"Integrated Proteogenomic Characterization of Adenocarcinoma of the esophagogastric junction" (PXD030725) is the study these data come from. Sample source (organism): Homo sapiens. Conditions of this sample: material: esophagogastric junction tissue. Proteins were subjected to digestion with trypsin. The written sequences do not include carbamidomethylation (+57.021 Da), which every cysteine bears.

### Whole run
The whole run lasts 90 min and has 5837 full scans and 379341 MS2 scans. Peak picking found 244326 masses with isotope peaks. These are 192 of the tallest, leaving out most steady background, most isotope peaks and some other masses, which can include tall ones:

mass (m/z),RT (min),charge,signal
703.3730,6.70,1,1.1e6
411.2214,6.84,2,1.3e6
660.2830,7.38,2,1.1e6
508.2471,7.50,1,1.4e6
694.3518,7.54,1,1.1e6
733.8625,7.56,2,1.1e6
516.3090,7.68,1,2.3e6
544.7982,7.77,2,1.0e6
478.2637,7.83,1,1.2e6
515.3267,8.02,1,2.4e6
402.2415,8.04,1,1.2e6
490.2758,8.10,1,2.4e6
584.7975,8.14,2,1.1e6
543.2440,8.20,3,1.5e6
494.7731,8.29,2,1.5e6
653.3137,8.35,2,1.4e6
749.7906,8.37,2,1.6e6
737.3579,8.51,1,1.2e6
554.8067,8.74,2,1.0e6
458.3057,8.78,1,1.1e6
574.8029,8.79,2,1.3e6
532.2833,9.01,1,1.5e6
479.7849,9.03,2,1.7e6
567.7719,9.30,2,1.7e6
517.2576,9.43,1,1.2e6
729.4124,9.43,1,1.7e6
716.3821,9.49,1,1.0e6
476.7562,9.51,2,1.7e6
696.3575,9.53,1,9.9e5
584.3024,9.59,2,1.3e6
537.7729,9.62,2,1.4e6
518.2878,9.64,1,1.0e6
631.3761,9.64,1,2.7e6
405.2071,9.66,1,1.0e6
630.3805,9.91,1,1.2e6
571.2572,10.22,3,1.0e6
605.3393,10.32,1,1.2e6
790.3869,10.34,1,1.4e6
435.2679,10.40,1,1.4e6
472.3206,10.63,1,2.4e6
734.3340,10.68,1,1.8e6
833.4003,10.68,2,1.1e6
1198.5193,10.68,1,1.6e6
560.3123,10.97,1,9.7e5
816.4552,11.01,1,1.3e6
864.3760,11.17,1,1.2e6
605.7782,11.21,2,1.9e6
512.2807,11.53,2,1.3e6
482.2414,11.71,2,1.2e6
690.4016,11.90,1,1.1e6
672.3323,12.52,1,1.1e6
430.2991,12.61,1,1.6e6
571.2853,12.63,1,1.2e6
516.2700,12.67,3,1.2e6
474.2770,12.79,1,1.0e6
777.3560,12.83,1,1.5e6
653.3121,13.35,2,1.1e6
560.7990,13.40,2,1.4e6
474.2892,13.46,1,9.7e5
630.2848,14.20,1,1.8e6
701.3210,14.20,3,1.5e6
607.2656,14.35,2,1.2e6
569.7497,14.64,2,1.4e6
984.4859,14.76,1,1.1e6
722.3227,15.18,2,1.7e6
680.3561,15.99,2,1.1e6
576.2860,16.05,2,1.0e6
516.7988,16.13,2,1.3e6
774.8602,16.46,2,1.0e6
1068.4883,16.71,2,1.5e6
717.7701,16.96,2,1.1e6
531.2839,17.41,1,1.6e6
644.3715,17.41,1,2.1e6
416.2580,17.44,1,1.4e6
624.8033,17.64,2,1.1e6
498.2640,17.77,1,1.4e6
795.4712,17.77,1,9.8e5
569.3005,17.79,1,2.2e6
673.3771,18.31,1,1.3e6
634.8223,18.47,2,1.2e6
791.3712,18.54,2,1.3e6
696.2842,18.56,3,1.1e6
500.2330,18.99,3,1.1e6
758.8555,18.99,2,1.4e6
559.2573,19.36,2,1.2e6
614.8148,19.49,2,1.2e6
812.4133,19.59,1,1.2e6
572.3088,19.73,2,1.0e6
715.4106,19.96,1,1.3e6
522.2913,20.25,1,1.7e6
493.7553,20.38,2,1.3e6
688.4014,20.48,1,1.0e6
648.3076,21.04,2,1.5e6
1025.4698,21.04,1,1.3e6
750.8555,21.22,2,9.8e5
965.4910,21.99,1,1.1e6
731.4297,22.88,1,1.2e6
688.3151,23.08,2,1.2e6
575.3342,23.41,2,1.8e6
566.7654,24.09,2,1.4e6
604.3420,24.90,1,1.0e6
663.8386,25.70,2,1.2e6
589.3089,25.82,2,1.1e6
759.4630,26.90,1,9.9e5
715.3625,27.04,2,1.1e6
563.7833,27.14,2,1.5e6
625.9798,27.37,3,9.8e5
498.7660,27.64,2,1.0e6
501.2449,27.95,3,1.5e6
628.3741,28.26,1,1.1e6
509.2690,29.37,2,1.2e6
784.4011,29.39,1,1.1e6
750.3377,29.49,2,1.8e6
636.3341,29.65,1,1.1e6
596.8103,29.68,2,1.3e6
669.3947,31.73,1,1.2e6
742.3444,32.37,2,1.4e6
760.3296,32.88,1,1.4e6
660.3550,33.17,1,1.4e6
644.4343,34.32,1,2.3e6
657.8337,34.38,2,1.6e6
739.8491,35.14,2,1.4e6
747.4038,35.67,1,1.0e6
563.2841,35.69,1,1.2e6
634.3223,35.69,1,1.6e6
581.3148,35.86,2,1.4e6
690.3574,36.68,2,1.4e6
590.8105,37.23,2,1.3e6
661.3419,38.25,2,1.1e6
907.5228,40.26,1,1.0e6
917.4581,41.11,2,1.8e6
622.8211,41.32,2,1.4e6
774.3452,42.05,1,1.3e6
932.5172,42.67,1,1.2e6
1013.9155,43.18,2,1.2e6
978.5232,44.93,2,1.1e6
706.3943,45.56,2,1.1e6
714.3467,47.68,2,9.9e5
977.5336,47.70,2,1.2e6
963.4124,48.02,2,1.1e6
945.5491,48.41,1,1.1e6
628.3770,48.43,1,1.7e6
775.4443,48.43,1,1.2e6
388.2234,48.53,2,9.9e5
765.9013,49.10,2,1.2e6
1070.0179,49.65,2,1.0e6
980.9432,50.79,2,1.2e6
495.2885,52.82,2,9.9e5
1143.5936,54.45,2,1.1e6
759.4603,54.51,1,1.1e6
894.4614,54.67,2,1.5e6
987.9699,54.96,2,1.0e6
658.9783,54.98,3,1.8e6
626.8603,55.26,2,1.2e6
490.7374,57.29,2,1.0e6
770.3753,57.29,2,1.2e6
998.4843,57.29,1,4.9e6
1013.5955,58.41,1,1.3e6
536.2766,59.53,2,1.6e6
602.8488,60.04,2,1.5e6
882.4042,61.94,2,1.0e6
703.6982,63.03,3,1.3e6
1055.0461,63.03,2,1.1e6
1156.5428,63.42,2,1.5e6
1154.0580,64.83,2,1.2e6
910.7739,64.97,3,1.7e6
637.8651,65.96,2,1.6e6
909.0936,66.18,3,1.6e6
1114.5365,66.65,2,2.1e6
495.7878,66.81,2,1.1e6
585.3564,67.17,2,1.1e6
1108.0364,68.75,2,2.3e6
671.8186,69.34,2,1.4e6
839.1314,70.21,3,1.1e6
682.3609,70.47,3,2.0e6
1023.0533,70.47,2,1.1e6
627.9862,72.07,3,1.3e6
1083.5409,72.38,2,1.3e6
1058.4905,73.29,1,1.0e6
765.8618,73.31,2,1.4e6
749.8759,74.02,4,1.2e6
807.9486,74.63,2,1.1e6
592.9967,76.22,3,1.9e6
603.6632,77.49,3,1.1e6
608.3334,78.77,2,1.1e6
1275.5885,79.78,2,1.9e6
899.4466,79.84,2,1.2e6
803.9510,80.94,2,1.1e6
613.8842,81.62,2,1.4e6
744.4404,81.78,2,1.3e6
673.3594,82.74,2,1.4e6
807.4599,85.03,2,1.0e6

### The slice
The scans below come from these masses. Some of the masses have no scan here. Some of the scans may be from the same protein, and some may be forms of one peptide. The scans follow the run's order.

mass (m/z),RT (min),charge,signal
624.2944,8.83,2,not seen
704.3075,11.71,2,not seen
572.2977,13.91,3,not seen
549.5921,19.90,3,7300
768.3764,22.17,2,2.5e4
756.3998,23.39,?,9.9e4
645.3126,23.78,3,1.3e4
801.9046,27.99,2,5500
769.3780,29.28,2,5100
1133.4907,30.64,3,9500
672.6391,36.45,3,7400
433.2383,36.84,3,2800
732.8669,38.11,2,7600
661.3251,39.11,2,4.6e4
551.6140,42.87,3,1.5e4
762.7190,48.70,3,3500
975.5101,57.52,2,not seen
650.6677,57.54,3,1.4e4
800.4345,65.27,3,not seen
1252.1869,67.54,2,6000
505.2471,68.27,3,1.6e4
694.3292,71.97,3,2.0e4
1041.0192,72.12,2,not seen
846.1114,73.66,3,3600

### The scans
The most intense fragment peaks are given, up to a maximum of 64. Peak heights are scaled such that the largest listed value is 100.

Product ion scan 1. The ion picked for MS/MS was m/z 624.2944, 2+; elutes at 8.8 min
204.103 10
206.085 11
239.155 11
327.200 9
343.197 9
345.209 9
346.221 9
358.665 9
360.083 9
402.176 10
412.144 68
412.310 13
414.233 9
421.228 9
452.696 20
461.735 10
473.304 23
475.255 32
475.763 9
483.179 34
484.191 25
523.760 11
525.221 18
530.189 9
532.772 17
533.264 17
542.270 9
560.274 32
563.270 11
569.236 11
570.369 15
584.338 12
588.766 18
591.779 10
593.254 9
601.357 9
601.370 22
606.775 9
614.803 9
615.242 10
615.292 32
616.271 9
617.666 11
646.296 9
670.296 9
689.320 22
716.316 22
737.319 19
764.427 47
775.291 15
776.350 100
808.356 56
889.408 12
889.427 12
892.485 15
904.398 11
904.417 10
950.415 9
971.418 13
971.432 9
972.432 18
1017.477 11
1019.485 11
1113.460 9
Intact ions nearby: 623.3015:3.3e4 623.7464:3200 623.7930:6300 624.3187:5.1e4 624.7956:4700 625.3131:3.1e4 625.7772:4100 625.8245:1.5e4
Match: ETLQSEEQQR
Assignment confidence: confident, 99%
Identified fragments: 560.274 (y4) | 689.320 (y5) | 776.350 (y6) | 904.417 (y7) | 1017.477 (y8) | 542.270 (y4-18) | 670.296 (b6-18) | 615.292 (parent-18^2+) | 343.197 (TLQ internal)

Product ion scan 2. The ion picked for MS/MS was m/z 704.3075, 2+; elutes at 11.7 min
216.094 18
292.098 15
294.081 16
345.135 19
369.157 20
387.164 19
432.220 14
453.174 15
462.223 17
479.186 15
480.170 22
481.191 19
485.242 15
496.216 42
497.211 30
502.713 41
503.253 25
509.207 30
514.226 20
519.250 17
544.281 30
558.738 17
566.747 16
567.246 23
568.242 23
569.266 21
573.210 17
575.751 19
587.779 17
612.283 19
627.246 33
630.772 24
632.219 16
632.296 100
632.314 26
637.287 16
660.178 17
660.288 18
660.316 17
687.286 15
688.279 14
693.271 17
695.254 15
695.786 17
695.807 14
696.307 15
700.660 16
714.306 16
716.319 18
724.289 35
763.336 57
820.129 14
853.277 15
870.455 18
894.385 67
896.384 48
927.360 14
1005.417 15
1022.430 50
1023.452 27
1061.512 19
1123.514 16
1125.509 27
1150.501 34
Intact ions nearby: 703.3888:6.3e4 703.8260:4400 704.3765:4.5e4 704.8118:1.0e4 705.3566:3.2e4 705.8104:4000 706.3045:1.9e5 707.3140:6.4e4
Match: EQQQMMEAQER
Assignment confidence: confident, 99%
Identified fragments: 432.220 (y3) | 503.253 (y4) | 632.296 (y5) | 763.336 (y6) | 894.385 (y7) | 1022.430 (y8) | 1150.501 (y9) | 575.751 (y9^2+) | 514.226 (b4) | 485.242 (y4-18) | 1005.417 (y8-17) | 502.713 (y8-18^2+) | 566.747 (y9-18^2+) | 567.246 (y9-17^2+) | 630.772 (y10-18^2+) | 496.216 (b4-18) | 627.246 (b5-18) | 695.786 (parent-17^2+)

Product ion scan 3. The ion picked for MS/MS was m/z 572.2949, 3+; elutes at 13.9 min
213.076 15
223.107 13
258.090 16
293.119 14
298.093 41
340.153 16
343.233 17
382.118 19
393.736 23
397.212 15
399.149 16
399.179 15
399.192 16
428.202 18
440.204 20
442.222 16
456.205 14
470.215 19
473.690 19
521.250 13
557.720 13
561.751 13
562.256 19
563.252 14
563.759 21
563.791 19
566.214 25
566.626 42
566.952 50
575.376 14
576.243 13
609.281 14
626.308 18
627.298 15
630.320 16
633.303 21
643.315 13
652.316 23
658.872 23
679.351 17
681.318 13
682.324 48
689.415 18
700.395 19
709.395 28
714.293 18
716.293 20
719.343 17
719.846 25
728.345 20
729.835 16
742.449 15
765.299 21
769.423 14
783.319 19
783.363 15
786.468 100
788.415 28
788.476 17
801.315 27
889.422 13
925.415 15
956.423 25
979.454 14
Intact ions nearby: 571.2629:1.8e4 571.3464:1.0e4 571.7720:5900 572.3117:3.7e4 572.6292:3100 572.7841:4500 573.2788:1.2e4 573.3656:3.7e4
Match: CHTVESSKPNTLTLK
Assignment confidence: confident, 99%
Identified fragments: 575.376 (y5) | 689.415 (y6) | 786.468 (y7) | 393.736 (y7^2+) | 658.872 (y12^2+) | 709.395 (y13^2+) | 298.093 (b2) | 801.315 (b7) | 728.345 (b13^2+) | 343.233 (y3-18) | 700.395 (y13-18^2+) | 456.205 (b8-18^2+) | 561.751 (b10-18^2+) | 719.343 (b13-18^2+) | 719.846 (b13-18^2+ M+1)

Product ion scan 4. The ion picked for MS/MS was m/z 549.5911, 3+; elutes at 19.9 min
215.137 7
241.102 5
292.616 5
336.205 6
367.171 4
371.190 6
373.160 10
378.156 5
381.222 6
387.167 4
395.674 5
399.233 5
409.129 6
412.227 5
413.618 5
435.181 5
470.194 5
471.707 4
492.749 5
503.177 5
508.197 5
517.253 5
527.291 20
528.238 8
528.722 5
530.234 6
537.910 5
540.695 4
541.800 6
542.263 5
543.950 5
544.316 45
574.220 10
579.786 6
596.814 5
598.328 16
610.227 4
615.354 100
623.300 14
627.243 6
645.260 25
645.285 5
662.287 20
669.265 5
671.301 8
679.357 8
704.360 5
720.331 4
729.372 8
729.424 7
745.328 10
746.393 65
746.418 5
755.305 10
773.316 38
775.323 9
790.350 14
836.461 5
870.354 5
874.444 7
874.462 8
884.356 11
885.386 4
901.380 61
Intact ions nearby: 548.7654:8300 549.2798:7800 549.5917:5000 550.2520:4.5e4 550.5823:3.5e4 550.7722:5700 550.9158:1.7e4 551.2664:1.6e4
Match: AADHYSQQMAQQLR
Assignment confidence: fairly confident, 90%
Identified fragments: 544.316 (y4) | 615.354 (y5) | 746.393 (y6) | 874.462 (y7) | 645.260 (b6) | 773.316 (b7) | 387.167 (b7^2+) | 901.380 (b8) | 399.233 (y3-17) | 527.291 (y4-17) | 598.328 (y5-17) | 729.372 (y6-17) | 627.243 (b6-18) | 755.305 (b7-18) | 378.156 (b7-18^2+) | 884.356 (b8-17) | 508.197 (b9-17^2+) | 745.328 (a7)

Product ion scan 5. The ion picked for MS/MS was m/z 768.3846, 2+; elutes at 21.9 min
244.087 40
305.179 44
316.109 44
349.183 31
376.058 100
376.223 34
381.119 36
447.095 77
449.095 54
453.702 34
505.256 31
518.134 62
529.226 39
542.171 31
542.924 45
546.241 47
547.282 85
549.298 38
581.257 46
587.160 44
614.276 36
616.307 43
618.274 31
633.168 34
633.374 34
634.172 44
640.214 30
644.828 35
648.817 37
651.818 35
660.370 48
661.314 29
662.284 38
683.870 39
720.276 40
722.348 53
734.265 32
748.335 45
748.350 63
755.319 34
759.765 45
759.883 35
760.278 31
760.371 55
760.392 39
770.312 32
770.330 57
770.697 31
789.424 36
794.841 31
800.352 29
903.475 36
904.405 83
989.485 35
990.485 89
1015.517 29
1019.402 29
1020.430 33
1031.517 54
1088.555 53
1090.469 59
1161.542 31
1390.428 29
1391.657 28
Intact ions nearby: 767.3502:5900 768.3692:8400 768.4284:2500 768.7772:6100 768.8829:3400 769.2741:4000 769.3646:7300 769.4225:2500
Match: KGDFVLQNEEASAK
Assignment confidence: confident, 99%
Identified fragments: 305.179 (y3) | 376.223 (y4) | 505.256 (y5) | 748.350 (y7) | 989.485 (y9) | 1088.555 (y10) | 547.282 (b5) | 660.370 (b6) | 1031.517 (b9) | 616.307 (b11^2+) | 759.883 (parent-17^2+)

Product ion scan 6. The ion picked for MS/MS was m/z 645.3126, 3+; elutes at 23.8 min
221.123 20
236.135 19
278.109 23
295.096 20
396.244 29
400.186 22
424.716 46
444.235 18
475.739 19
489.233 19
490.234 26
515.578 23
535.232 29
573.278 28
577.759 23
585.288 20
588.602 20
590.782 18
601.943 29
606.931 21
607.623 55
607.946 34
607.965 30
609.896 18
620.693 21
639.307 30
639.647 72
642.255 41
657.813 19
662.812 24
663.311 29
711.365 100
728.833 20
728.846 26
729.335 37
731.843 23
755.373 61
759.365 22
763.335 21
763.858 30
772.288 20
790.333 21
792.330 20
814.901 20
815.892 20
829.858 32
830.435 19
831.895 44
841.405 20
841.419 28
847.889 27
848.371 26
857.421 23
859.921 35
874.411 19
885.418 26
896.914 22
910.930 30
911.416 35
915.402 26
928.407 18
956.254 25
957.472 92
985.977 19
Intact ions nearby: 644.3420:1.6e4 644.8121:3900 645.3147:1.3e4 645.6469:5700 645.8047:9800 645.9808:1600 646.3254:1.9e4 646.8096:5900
Match: LDGNPITEDEYLENALK
Assignment confidence: fairly confident, 90%
Identified fragments: 662.812 (y11^2+) | 910.930 (y16^2+) | 607.623 (y16^3+) | 400.186 (b4) | 711.365 (b7) | 759.365 (y13-17^2+) | 815.892 (y14-18^2+) | 639.307 (parent-18^3+) | 639.647 (parent-17^3+) | 663.311 (y11^2+ M+1)

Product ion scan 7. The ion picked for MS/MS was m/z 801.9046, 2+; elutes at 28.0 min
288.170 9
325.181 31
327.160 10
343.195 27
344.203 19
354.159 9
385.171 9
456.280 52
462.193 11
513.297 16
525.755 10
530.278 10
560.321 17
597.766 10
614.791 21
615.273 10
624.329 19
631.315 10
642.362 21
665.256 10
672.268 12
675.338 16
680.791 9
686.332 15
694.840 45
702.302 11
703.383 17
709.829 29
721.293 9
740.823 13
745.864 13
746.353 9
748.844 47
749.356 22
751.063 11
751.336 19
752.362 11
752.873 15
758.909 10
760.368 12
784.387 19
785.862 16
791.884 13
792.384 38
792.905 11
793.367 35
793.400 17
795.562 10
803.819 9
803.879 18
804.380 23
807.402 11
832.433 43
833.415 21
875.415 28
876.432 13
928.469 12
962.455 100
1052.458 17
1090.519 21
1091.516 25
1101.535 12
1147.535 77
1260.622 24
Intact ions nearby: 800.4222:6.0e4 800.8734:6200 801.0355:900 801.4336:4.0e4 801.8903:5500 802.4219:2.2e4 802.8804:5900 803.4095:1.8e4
Match: ITQLGQSAEDLQGSR
Assignment confidence: confident, 99%
Identified fragments: 560.321 (y5) | 675.338 (y6) | 804.380 (y7) | 875.415 (y8) | 962.455 (y9) | 1090.519 (y10) | 1147.535 (y11) | 1260.622 (y12) | 694.840 (y13^2+) | 343.195 (b3) | 456.280 (b4) | 513.297 (b5) | 928.469 (b9) | 686.332 (y13-17^2+) | 325.181 (b3-18) | 624.329 (b6-17) | 792.905 (parent-18^2+) | 793.400 (parent-17^2+) | 1091.516 (y10 M+1)

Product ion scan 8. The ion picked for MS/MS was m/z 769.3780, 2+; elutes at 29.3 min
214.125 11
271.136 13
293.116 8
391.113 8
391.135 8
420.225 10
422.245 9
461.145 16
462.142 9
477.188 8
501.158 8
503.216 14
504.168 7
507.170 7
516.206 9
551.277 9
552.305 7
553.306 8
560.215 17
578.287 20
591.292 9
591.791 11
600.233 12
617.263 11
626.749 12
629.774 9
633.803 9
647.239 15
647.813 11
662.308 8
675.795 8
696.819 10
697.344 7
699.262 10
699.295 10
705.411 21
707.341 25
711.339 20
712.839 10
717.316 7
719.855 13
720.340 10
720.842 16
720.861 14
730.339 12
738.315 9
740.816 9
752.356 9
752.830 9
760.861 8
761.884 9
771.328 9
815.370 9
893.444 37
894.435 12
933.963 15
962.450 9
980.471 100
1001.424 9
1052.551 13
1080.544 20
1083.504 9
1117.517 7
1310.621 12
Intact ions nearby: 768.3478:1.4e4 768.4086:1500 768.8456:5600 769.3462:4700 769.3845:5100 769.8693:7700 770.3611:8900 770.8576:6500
Match: VQEEMLKEEFQK
Assignment confidence: confident, 99%
Identified fragments: 422.245 (y3) | 551.277 (y4) | 1052.551 (y8) | 591.292 (y9^2+) | 1310.621 (y10) | 719.855 (y11^2+) | 617.263 (b5) | 730.339 (b6) | 662.308 (y5-18) | 711.339 (y11-17^2+) | 600.233 (b5-17) | 760.861 (parent-17^2+) | 591.791 (y9^2+ M+1)
Likely co-fragmented peptide: GNCEVSSVEGTLCK (2+), giving 420.225 (y3) | 461.145 (b4) | 560.215 (b5) | 707.341 (y6) | 893.444 (y8) | 980.471 (y9)

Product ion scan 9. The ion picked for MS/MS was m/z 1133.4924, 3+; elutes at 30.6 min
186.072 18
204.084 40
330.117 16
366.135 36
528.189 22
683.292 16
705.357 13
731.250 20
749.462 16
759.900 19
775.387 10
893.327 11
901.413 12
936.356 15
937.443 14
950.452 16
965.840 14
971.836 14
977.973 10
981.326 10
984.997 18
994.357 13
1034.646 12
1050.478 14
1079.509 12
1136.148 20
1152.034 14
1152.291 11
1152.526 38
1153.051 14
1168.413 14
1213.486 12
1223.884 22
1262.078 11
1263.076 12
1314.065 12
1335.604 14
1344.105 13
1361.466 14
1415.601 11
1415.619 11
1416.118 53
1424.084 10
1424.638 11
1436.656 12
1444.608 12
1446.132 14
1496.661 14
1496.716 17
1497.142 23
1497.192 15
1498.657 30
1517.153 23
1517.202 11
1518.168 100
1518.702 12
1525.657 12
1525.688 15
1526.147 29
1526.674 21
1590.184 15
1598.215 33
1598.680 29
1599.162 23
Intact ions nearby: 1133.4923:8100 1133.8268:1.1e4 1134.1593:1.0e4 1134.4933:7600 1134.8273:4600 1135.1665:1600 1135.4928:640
Match: none found

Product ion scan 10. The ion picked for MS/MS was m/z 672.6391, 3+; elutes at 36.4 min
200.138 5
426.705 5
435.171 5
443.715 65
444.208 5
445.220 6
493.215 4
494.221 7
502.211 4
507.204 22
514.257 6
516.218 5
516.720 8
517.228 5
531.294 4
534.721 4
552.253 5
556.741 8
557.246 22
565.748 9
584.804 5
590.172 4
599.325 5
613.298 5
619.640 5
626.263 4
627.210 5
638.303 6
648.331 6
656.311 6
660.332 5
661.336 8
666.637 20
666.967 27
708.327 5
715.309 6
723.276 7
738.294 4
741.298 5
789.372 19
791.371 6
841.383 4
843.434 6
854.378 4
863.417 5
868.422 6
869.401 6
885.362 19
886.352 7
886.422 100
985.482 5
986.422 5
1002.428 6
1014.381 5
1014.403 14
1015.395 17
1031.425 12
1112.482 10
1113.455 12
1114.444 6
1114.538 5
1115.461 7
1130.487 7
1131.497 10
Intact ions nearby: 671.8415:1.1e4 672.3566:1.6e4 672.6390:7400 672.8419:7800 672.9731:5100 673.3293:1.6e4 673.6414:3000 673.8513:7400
Match: QYLNHMDEVPEENLER
Assignment confidence: fairly confident, 90%
Identified fragments: 531.294 (y4) | 660.332 (y5) | 789.372 (y6) | 886.422 (y7) | 443.715 (y7^2+) | 985.482 (y8) | 1114.538 (y9) | 656.311 (b5) | 1031.425 (b8) | 516.218 (b8^2+) | 1130.487 (b9) | 565.748 (b9^2+) | 514.257 (y4-17) | 868.422 (y7-18) | 869.401 (y7-17) | 854.378 (y14-17^2+) | 638.303 (b5-18) | 885.362 (b7-17) | 1014.403 (b8-17) | 507.204 (b8-18^2+) | 1112.482 (b9-18) | 1113.455 (b9-17) | 556.741 (b9-18^2+) | 557.246 (b9-17^2+) | 666.637 (parent-18^3+) | 666.967 (parent-17^3+)

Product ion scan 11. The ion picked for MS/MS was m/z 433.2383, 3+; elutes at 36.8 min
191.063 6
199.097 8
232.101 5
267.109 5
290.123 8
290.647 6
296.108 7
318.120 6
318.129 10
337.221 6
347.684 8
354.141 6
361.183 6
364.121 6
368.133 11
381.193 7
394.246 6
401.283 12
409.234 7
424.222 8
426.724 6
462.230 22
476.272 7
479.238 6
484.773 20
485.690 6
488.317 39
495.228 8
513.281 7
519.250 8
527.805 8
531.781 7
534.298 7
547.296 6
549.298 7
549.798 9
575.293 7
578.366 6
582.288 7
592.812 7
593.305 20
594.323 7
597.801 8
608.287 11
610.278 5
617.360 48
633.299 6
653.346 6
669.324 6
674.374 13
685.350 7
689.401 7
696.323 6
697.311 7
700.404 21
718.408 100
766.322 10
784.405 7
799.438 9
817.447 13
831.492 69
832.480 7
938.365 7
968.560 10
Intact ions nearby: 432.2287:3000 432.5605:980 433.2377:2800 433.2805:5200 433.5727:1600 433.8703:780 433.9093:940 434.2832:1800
Match: LSEHLTESILR
Assignment confidence: confident, 99%
Identified fragments: 401.283 (y3) | 488.317 (y4) | 617.360 (y5) | 718.408 (y6) | 831.492 (y7) | 968.560 (y8) | 484.773 (y8^2+) | 549.298 (y9^2+) | 592.812 (y10^2+) | 700.404 (y6-18) | 476.272 (y8-17^2+) | 267.109 (EH internal) | 318.129 (TES internal) | 354.141 (SEH internal) | 549.798 (y9^2+ M+1)

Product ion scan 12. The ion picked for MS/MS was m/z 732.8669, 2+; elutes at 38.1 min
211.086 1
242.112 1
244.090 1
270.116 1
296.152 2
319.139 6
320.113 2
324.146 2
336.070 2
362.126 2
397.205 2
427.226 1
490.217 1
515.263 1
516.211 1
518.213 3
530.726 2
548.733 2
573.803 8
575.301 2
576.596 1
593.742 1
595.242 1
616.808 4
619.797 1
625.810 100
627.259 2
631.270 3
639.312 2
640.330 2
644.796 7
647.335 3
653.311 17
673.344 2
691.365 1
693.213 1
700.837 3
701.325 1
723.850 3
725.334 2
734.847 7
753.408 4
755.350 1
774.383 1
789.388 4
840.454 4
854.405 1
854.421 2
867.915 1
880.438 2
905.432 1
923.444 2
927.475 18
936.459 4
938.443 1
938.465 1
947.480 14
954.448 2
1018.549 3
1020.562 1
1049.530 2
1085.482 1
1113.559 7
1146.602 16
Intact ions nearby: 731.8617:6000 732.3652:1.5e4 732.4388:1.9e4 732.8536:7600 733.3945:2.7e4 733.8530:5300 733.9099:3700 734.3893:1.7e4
Match: NGFPLGSTVQSETK
Assignment confidence: fairly confident, 90%
Identified fragments: 691.365 (y6) | 936.459 (y9) | 1049.530 (y10) | 1146.602 (y11) | 573.803 (y11^2+) | 647.335 (y12^2+) | 319.139 (b3) | 673.344 (b7) | 774.383 (b8) | 723.850 (parent-18^2+)

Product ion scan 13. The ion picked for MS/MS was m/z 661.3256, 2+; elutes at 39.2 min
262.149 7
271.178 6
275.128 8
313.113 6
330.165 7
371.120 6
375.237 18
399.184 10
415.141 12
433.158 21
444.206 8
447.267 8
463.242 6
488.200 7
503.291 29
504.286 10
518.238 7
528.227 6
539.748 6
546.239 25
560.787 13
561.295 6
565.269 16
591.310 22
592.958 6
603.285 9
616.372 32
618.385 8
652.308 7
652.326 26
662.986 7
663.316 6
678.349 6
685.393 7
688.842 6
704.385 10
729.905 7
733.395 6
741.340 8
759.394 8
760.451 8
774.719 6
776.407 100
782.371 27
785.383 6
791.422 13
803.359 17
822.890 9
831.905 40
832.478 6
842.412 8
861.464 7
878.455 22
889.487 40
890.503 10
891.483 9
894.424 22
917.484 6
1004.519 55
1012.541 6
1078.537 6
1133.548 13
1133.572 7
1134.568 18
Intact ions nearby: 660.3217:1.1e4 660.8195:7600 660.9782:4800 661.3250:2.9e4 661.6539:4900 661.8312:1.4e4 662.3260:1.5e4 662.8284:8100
Match: TSEDICLQLSR
Assignment confidence: confident, 99%
Identified fragments: 262.149 (y2) | 375.237 (y3) | 503.291 (y4) | 616.372 (y5) | 776.407 (y6) | 889.487 (y7) | 1004.519 (y8) | 1133.572 (y9) | 433.158 (b4) | 546.239 (b5) | 759.394 (y6-17) | 415.141 (b4-18) | 528.227 (b5-18) | 652.326 (parent-18^2+)

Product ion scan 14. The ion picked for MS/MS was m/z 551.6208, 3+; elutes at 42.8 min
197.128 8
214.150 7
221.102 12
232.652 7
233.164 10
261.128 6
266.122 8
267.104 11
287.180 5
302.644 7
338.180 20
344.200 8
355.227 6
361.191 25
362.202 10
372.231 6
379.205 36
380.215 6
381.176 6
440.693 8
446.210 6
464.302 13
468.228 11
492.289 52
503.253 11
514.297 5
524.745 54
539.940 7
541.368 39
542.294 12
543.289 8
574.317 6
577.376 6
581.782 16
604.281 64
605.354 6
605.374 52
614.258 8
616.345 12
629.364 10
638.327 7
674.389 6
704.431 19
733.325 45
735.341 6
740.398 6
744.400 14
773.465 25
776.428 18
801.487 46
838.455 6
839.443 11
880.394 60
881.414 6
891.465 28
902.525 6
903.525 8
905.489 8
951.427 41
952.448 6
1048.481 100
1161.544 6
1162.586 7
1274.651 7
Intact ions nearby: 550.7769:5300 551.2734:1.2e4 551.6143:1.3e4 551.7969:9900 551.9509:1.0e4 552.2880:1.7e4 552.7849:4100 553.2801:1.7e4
Match: HQLILPAFEHEYR
Assignment confidence: confident, 99%
Identified fragments: 338.180 (y2) | 604.281 (y4) | 302.644 (y4^2+) | 733.325 (y5) | 880.394 (y6) | 440.693 (y6^2+) | 951.427 (y7) | 1048.481 (y8) | 524.745 (y8^2+) | 1161.544 (y9) | 1274.651 (y10) | 266.122 (b2) | 379.205 (b3) | 492.289 (b4) | 605.374 (b5) | 773.465 (b7) | 361.191 (b3-18) | 902.525 (b8-18) | 577.376 (a5)

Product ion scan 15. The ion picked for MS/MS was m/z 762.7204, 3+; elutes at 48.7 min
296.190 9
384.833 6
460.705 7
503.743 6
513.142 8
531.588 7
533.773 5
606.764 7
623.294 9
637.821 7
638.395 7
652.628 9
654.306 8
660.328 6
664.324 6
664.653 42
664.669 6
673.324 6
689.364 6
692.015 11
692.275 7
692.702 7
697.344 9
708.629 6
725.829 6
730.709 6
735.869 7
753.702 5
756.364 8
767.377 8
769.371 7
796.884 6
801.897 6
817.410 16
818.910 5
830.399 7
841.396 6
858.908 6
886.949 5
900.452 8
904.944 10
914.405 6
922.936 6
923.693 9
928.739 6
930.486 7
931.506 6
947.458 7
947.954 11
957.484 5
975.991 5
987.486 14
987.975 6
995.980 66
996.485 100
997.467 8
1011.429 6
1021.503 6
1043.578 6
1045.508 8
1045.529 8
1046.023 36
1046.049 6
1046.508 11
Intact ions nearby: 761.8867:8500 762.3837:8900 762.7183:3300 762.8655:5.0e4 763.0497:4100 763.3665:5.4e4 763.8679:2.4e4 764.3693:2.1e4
Match: no reliable match

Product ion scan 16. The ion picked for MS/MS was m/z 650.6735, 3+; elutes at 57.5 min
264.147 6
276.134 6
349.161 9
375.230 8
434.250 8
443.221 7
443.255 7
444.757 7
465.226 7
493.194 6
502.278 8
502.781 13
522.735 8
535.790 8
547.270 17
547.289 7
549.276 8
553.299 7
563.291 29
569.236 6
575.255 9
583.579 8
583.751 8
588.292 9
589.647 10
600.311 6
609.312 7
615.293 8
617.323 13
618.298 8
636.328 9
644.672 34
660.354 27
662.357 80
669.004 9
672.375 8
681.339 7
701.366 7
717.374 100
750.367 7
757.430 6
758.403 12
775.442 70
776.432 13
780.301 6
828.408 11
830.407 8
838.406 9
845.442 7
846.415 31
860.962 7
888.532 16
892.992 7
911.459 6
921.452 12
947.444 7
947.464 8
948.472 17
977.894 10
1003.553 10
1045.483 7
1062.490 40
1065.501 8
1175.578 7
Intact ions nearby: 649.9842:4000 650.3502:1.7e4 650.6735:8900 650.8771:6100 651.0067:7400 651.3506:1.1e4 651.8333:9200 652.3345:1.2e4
Match: PNHTLVLLDTEGLGDVEK
Assignment confidence: confident, 99%
Identified fragments: 547.270 (y5) | 660.354 (y6) | 717.374 (y7) | 846.415 (y8) | 947.464 (y9) | 1062.490 (y10) | 1175.578 (y11) | 588.292 (y11^2+) | 349.161 (b3) | 563.291 (b5) | 662.357 (b6) | 775.442 (b7) | 888.532 (b8) | 1003.553 (b9) | 502.278 (b9^2+) | 617.323 (b11^2+) | 828.408 (y8-18) | 465.226 (y9-18^2+) | 860.962 (y16-18^2+) | 757.430 (b7-18) | 644.672 (parent-18^3+)

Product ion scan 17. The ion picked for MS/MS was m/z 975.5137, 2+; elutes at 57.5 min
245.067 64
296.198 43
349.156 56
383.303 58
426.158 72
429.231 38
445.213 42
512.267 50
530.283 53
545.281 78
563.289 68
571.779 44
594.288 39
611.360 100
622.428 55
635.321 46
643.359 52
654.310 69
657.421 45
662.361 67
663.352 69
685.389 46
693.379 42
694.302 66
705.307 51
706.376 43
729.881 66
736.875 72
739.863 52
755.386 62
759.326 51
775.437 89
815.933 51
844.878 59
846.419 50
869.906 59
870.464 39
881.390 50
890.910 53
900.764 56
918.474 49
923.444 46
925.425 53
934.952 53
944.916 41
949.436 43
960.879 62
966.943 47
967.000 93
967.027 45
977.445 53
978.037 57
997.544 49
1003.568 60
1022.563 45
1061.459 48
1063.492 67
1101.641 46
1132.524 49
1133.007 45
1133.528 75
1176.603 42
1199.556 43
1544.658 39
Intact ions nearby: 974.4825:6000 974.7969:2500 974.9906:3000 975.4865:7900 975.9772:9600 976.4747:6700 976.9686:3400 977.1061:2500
Match: PNHTLVLLDTEGLGDVEK
Assignment confidence: tentative, 40%
Identified fragments: 846.419 (y8) | 349.156 (b3) | 563.289 (b5) | 662.361 (b6) | 775.437 (b7) | 1003.568 (b9) | 918.474 (y17-17^2+) | 545.281 (b5-18) | 693.379 (b13-18^2+) | 967.000 (parent-17^2+)

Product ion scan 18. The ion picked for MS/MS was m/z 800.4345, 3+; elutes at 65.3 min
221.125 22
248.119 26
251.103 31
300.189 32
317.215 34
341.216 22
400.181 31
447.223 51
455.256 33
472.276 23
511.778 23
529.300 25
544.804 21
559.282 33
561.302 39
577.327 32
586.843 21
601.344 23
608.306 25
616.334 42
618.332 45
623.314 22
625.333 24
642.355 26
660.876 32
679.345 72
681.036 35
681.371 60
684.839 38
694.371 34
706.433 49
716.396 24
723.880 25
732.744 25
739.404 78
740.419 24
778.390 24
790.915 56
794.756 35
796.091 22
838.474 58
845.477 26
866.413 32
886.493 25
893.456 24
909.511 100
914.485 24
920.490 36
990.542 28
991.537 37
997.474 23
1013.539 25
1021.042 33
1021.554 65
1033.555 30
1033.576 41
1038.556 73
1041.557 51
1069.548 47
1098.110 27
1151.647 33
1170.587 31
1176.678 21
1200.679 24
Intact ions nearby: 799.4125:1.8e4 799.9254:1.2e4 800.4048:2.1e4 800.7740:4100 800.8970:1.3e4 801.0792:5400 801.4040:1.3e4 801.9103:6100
Match: GFIEIKPTFSQLEAVNLHEVK
Assignment confidence: confident, 99%
Identified fragments: 739.404 (y6) | 838.474 (y7) | 909.511 (y8) | 455.256 (y8^2+) | 1038.556 (y9) | 1151.647 (y10) | 920.490 (y16^2+) | 1041.557 (y18^2+) | 1098.110 (y19^2+) | 447.223 (b4) | 886.493 (b8) | 1033.576 (b9) | 681.371 (b12^2+) | 794.756 (parent-17^3+)

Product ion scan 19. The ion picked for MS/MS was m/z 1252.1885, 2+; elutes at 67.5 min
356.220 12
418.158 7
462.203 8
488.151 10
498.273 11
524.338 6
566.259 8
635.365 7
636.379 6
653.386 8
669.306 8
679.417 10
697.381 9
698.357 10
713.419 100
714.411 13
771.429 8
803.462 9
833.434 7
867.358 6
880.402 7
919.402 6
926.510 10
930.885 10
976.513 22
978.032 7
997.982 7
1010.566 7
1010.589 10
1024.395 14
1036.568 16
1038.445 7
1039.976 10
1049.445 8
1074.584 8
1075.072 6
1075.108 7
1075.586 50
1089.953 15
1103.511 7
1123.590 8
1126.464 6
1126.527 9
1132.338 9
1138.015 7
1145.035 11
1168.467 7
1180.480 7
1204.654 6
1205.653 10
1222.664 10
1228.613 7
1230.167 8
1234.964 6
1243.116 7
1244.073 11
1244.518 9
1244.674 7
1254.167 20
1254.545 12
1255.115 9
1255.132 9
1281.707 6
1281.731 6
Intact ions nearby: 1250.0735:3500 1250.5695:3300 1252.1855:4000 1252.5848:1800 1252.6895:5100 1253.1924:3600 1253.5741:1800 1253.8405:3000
Match: IEIPVTPTGQSVPSSPSIPGTPTLK
Assignment confidence: fairly confident, 90%
Identified fragments: 713.419 (y7) | 1010.589 (y10) | 1281.707 (y13) | 976.513 (y20^2+) | 1074.584 (y22^2+) | 356.220 (b3) | 653.386 (b6) | 1036.568 (b10) | 1123.590 (b11) | 1222.664 (b12) | 1204.654 (b12-18) | 1205.653 (b12-17)

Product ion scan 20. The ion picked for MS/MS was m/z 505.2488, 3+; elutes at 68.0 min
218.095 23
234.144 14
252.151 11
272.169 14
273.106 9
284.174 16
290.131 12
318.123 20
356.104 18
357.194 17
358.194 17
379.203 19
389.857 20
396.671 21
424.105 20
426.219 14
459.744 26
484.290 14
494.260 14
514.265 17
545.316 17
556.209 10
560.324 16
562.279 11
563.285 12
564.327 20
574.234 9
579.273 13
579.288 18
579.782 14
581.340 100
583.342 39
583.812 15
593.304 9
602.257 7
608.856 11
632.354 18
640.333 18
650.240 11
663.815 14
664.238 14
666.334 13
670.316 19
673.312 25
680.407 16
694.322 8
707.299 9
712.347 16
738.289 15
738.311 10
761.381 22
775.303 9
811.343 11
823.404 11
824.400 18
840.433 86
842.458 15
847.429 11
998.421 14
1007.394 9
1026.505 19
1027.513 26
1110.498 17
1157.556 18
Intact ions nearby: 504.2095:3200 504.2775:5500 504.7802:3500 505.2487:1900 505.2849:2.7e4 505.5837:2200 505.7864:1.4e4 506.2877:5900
Match: GIWMWCVPHLSK
Assignment confidence: confident, 99%
Identified fragments: 234.144 (y2) | 484.290 (y4) | 581.340 (y5) | 680.407 (y6) | 840.433 (y7) | 1026.505 (y8) | 1157.556 (y9) | 579.288 (y9^2+) | 357.194 (b3) | 823.404 (y7-17) | 663.815 (y10-17^2+) | 664.238 (WMWC internal)

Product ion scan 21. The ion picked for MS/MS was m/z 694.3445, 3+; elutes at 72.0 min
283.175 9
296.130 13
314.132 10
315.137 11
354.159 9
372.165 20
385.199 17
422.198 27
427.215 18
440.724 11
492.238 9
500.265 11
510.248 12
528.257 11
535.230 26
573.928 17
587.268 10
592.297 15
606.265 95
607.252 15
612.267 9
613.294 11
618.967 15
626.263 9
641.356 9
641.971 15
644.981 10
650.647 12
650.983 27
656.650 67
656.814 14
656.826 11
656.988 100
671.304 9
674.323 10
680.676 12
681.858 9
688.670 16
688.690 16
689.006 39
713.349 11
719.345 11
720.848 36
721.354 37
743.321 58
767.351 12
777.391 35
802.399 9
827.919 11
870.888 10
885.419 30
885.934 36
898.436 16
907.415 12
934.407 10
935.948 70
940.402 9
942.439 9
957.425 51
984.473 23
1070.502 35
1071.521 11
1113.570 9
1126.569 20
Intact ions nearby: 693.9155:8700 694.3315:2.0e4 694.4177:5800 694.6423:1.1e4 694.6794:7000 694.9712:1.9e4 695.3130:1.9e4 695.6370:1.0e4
Match: LPTDTLQELLDVHAACER
Assignment confidence: confident, 99%
Identified fragments: 535.230 (y4) | 606.265 (y5) | 743.321 (y6) | 372.165 (y6^2+) | 957.425 (y8) | 1070.502 (y9) | 592.297 (y10^2+) | 656.814 (y11^2+) | 720.848 (y12^2+) | 777.391 (y13^2+) | 827.919 (y14^2+) | 885.419 (y15^2+) | 935.948 (y16^2+) | 984.473 (y17^2+) | 656.650 (y17^3+) | 427.215 (b4) | 528.257 (b5) | 641.356 (b6) | 898.436 (b8) | 940.402 (y8-17) | 510.248 (b5-18) | 688.670 (parent-17^3+) | 314.132 (PTD internal) | 656.988 (y17^3+ M+1) | 689.006 (parent-17^3+ M+1) | 721.354 (y12^2+ M+1)

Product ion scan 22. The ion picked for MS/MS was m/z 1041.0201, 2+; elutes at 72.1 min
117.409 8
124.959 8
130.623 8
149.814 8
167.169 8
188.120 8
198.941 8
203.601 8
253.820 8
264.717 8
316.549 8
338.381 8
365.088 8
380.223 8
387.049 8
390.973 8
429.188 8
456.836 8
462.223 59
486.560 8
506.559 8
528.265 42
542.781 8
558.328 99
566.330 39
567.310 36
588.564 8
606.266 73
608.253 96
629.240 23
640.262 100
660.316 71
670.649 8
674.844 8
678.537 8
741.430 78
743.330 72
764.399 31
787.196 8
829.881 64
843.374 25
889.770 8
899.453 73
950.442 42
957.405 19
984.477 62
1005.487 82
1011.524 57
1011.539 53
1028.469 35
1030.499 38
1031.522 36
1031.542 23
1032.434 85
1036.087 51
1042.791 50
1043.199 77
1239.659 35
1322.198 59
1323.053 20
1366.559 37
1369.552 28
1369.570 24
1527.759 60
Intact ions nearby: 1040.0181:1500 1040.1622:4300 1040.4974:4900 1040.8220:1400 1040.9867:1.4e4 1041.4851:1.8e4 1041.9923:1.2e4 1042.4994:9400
The same neutral mass as scan 21, at another charge and at about the same time. Recurring here: that scan's b5, y5, y6, y8 and y17^2+.
Match: LPTDTLQELLDVHAACER
Assignment confidence: fairly confident, 90%
Identified fragments: 606.266 (y5) | 743.330 (y6) | 957.405 (y8) | 984.477 (y17^2+) | 528.265 (b5) | 1011.539 (b9) | 1239.659 (b11)

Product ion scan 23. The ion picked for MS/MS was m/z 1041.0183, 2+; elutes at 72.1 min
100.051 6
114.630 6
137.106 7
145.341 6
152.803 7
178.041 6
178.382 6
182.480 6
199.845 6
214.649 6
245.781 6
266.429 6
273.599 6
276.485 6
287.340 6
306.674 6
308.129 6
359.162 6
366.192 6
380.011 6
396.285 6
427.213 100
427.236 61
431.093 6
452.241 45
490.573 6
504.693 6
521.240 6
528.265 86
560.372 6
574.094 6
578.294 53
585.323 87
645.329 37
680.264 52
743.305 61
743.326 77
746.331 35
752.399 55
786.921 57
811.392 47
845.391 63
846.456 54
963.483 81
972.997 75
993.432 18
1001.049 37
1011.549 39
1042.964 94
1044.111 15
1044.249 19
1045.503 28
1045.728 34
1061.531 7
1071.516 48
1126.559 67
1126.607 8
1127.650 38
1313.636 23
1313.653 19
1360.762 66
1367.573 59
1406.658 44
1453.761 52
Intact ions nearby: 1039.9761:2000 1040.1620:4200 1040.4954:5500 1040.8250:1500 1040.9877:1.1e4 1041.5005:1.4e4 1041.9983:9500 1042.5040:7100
The same precursor as scan 22 and at about the same time. Shared peaks include that scan's b5, b9 and y6.
Match: LPTDTLQELLDVHAACER
Assignment confidence: tentative, 60%
Identified fragments: 743.326 (y6) | 427.213 (b4) | 528.265 (b5) | 1011.549 (b9)

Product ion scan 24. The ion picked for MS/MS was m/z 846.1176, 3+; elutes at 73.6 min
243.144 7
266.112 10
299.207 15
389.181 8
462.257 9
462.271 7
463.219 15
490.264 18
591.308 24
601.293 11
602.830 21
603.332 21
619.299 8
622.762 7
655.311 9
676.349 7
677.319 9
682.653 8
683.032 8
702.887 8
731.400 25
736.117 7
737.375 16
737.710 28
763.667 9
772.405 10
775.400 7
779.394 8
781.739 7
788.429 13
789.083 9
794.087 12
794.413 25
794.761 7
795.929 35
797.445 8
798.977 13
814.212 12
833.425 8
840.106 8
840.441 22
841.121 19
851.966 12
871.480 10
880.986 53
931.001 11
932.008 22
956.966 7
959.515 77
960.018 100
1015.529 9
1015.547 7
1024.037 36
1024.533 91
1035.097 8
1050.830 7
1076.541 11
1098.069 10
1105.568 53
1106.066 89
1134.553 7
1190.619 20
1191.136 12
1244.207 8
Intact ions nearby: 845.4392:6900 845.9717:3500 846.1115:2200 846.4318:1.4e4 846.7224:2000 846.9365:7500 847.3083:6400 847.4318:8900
Match: GVGLYEGTGLQGSLPVHVFEALHR
Assignment confidence: fairly confident, 90%
Identified fragments: 772.405 (y6) | 871.480 (y7) | 602.830 (y10^2+) | 702.887 (y12^2+) | 731.400 (y13^2+) | 851.966 (y15^2+) | 931.001 (y17^2+) | 959.515 (y18^2+) | 1024.037 (y19^2+) | 1105.568 (y20^2+) | 1190.619 (y22^2+) | 794.087 (y22^3+) | 490.264 (b5) | 619.299 (b6) | 833.425 (b17^2+) | 1015.529 (y19-17^2+) | 601.293 (b6-18) | 462.271 (a5) | 591.308 (a6) | 840.106 (parent-18^3+) | 840.441 (parent-17^3+) | 463.219 (GLYE internal) | 603.332 (y10^2+ M+1) | 960.018 (y18^2+ M+1) | 1106.066 (y20^2+ M+1)

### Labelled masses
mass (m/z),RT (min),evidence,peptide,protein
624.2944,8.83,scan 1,ETLQSEEQQR,CD72
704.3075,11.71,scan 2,EQQQMMEAQER,GBP4 (or a close relative)
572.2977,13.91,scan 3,CHTVESSKPNTLTLK,MOSPD2
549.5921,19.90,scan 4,AADHYSQQMAQQLR,GBP4
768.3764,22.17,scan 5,KGDFVLQNEEASAK,GBP4
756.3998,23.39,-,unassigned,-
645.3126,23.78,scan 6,LDGNPITEDEYLENALK,GBP4
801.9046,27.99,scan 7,ITQLGQSAEDLQGSR,CD72
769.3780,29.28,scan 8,VQEEMLKEEFQK,GBP4
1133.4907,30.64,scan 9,unassigned,-
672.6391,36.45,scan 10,QYLNHMDEVPEENLER,GBP4
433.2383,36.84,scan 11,LSEHLTESILR,GBP4
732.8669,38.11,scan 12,NGFPLGSTVQSETK,GBP4
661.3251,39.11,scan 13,TSEDICLQLSR,MOSPD2
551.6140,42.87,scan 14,HQLILPAFEHEYR,PCIF1
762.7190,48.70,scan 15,unassigned,-
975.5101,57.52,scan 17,PNHTLVLLDTEGLGDVEK (only a guess),"GBP4 (or a close relative), if the peptide is right"
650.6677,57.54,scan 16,PNHTLVLLDTEGLGDVEK,GBP4 (or a close relative)
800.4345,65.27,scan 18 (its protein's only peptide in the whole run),GFIEIKPTFSQLEAVNLHEVK,PDGFRA (rests on one peptide)
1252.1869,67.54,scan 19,IEIPVTPTGQSVPSSPSIPGTPTLK,PCIF1
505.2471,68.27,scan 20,GIWMWCVPHLSK,GBP4
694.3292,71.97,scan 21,LPTDTLQELLDVHAACER,GBP4
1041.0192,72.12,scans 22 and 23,LPTDTLQELLDVHAACER,GBP4
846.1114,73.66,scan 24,GVGLYEGTGLQGSLPVHVFEALHR,PCIF1

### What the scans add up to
- Scans 1 and 7: 2 peptides of B-cell differentiation antigen CD72 (CD72, P21854). These scans cover residues 147-161 and 197-206 of its 359 residues.
- Scans 2, 4, 5, 6, 8, 10, 11, 12, 16, 20, 21 and 22: 11 peptides of Guanylate-binding protein 4 (GBP4, Q96PP9). These scans cover residues 78-121, 204-220, 259-274, 345-376, 406-419, 428-438, 526-536 and 570-581 of its 640 residues. 2 of the peptides could also come from a close relative. Scans 17 and 23 may belong here too.
- Scans 3 and 13: 2 peptides of Motile sperm domain-containing protein 2 (MOSPD2, Q8NHP6). These scans cover residues 442-456 and 466-476 of its 518 residues.
- Scans 14, 19 and 24: 3 peptides of mRNA (2'-O-methyladenosine-N(6)-)-methyltransferase (PCIF1, Q9H4Z3). These scans cover residues 130-154, 480-503 and 607-619 of its 704 residues.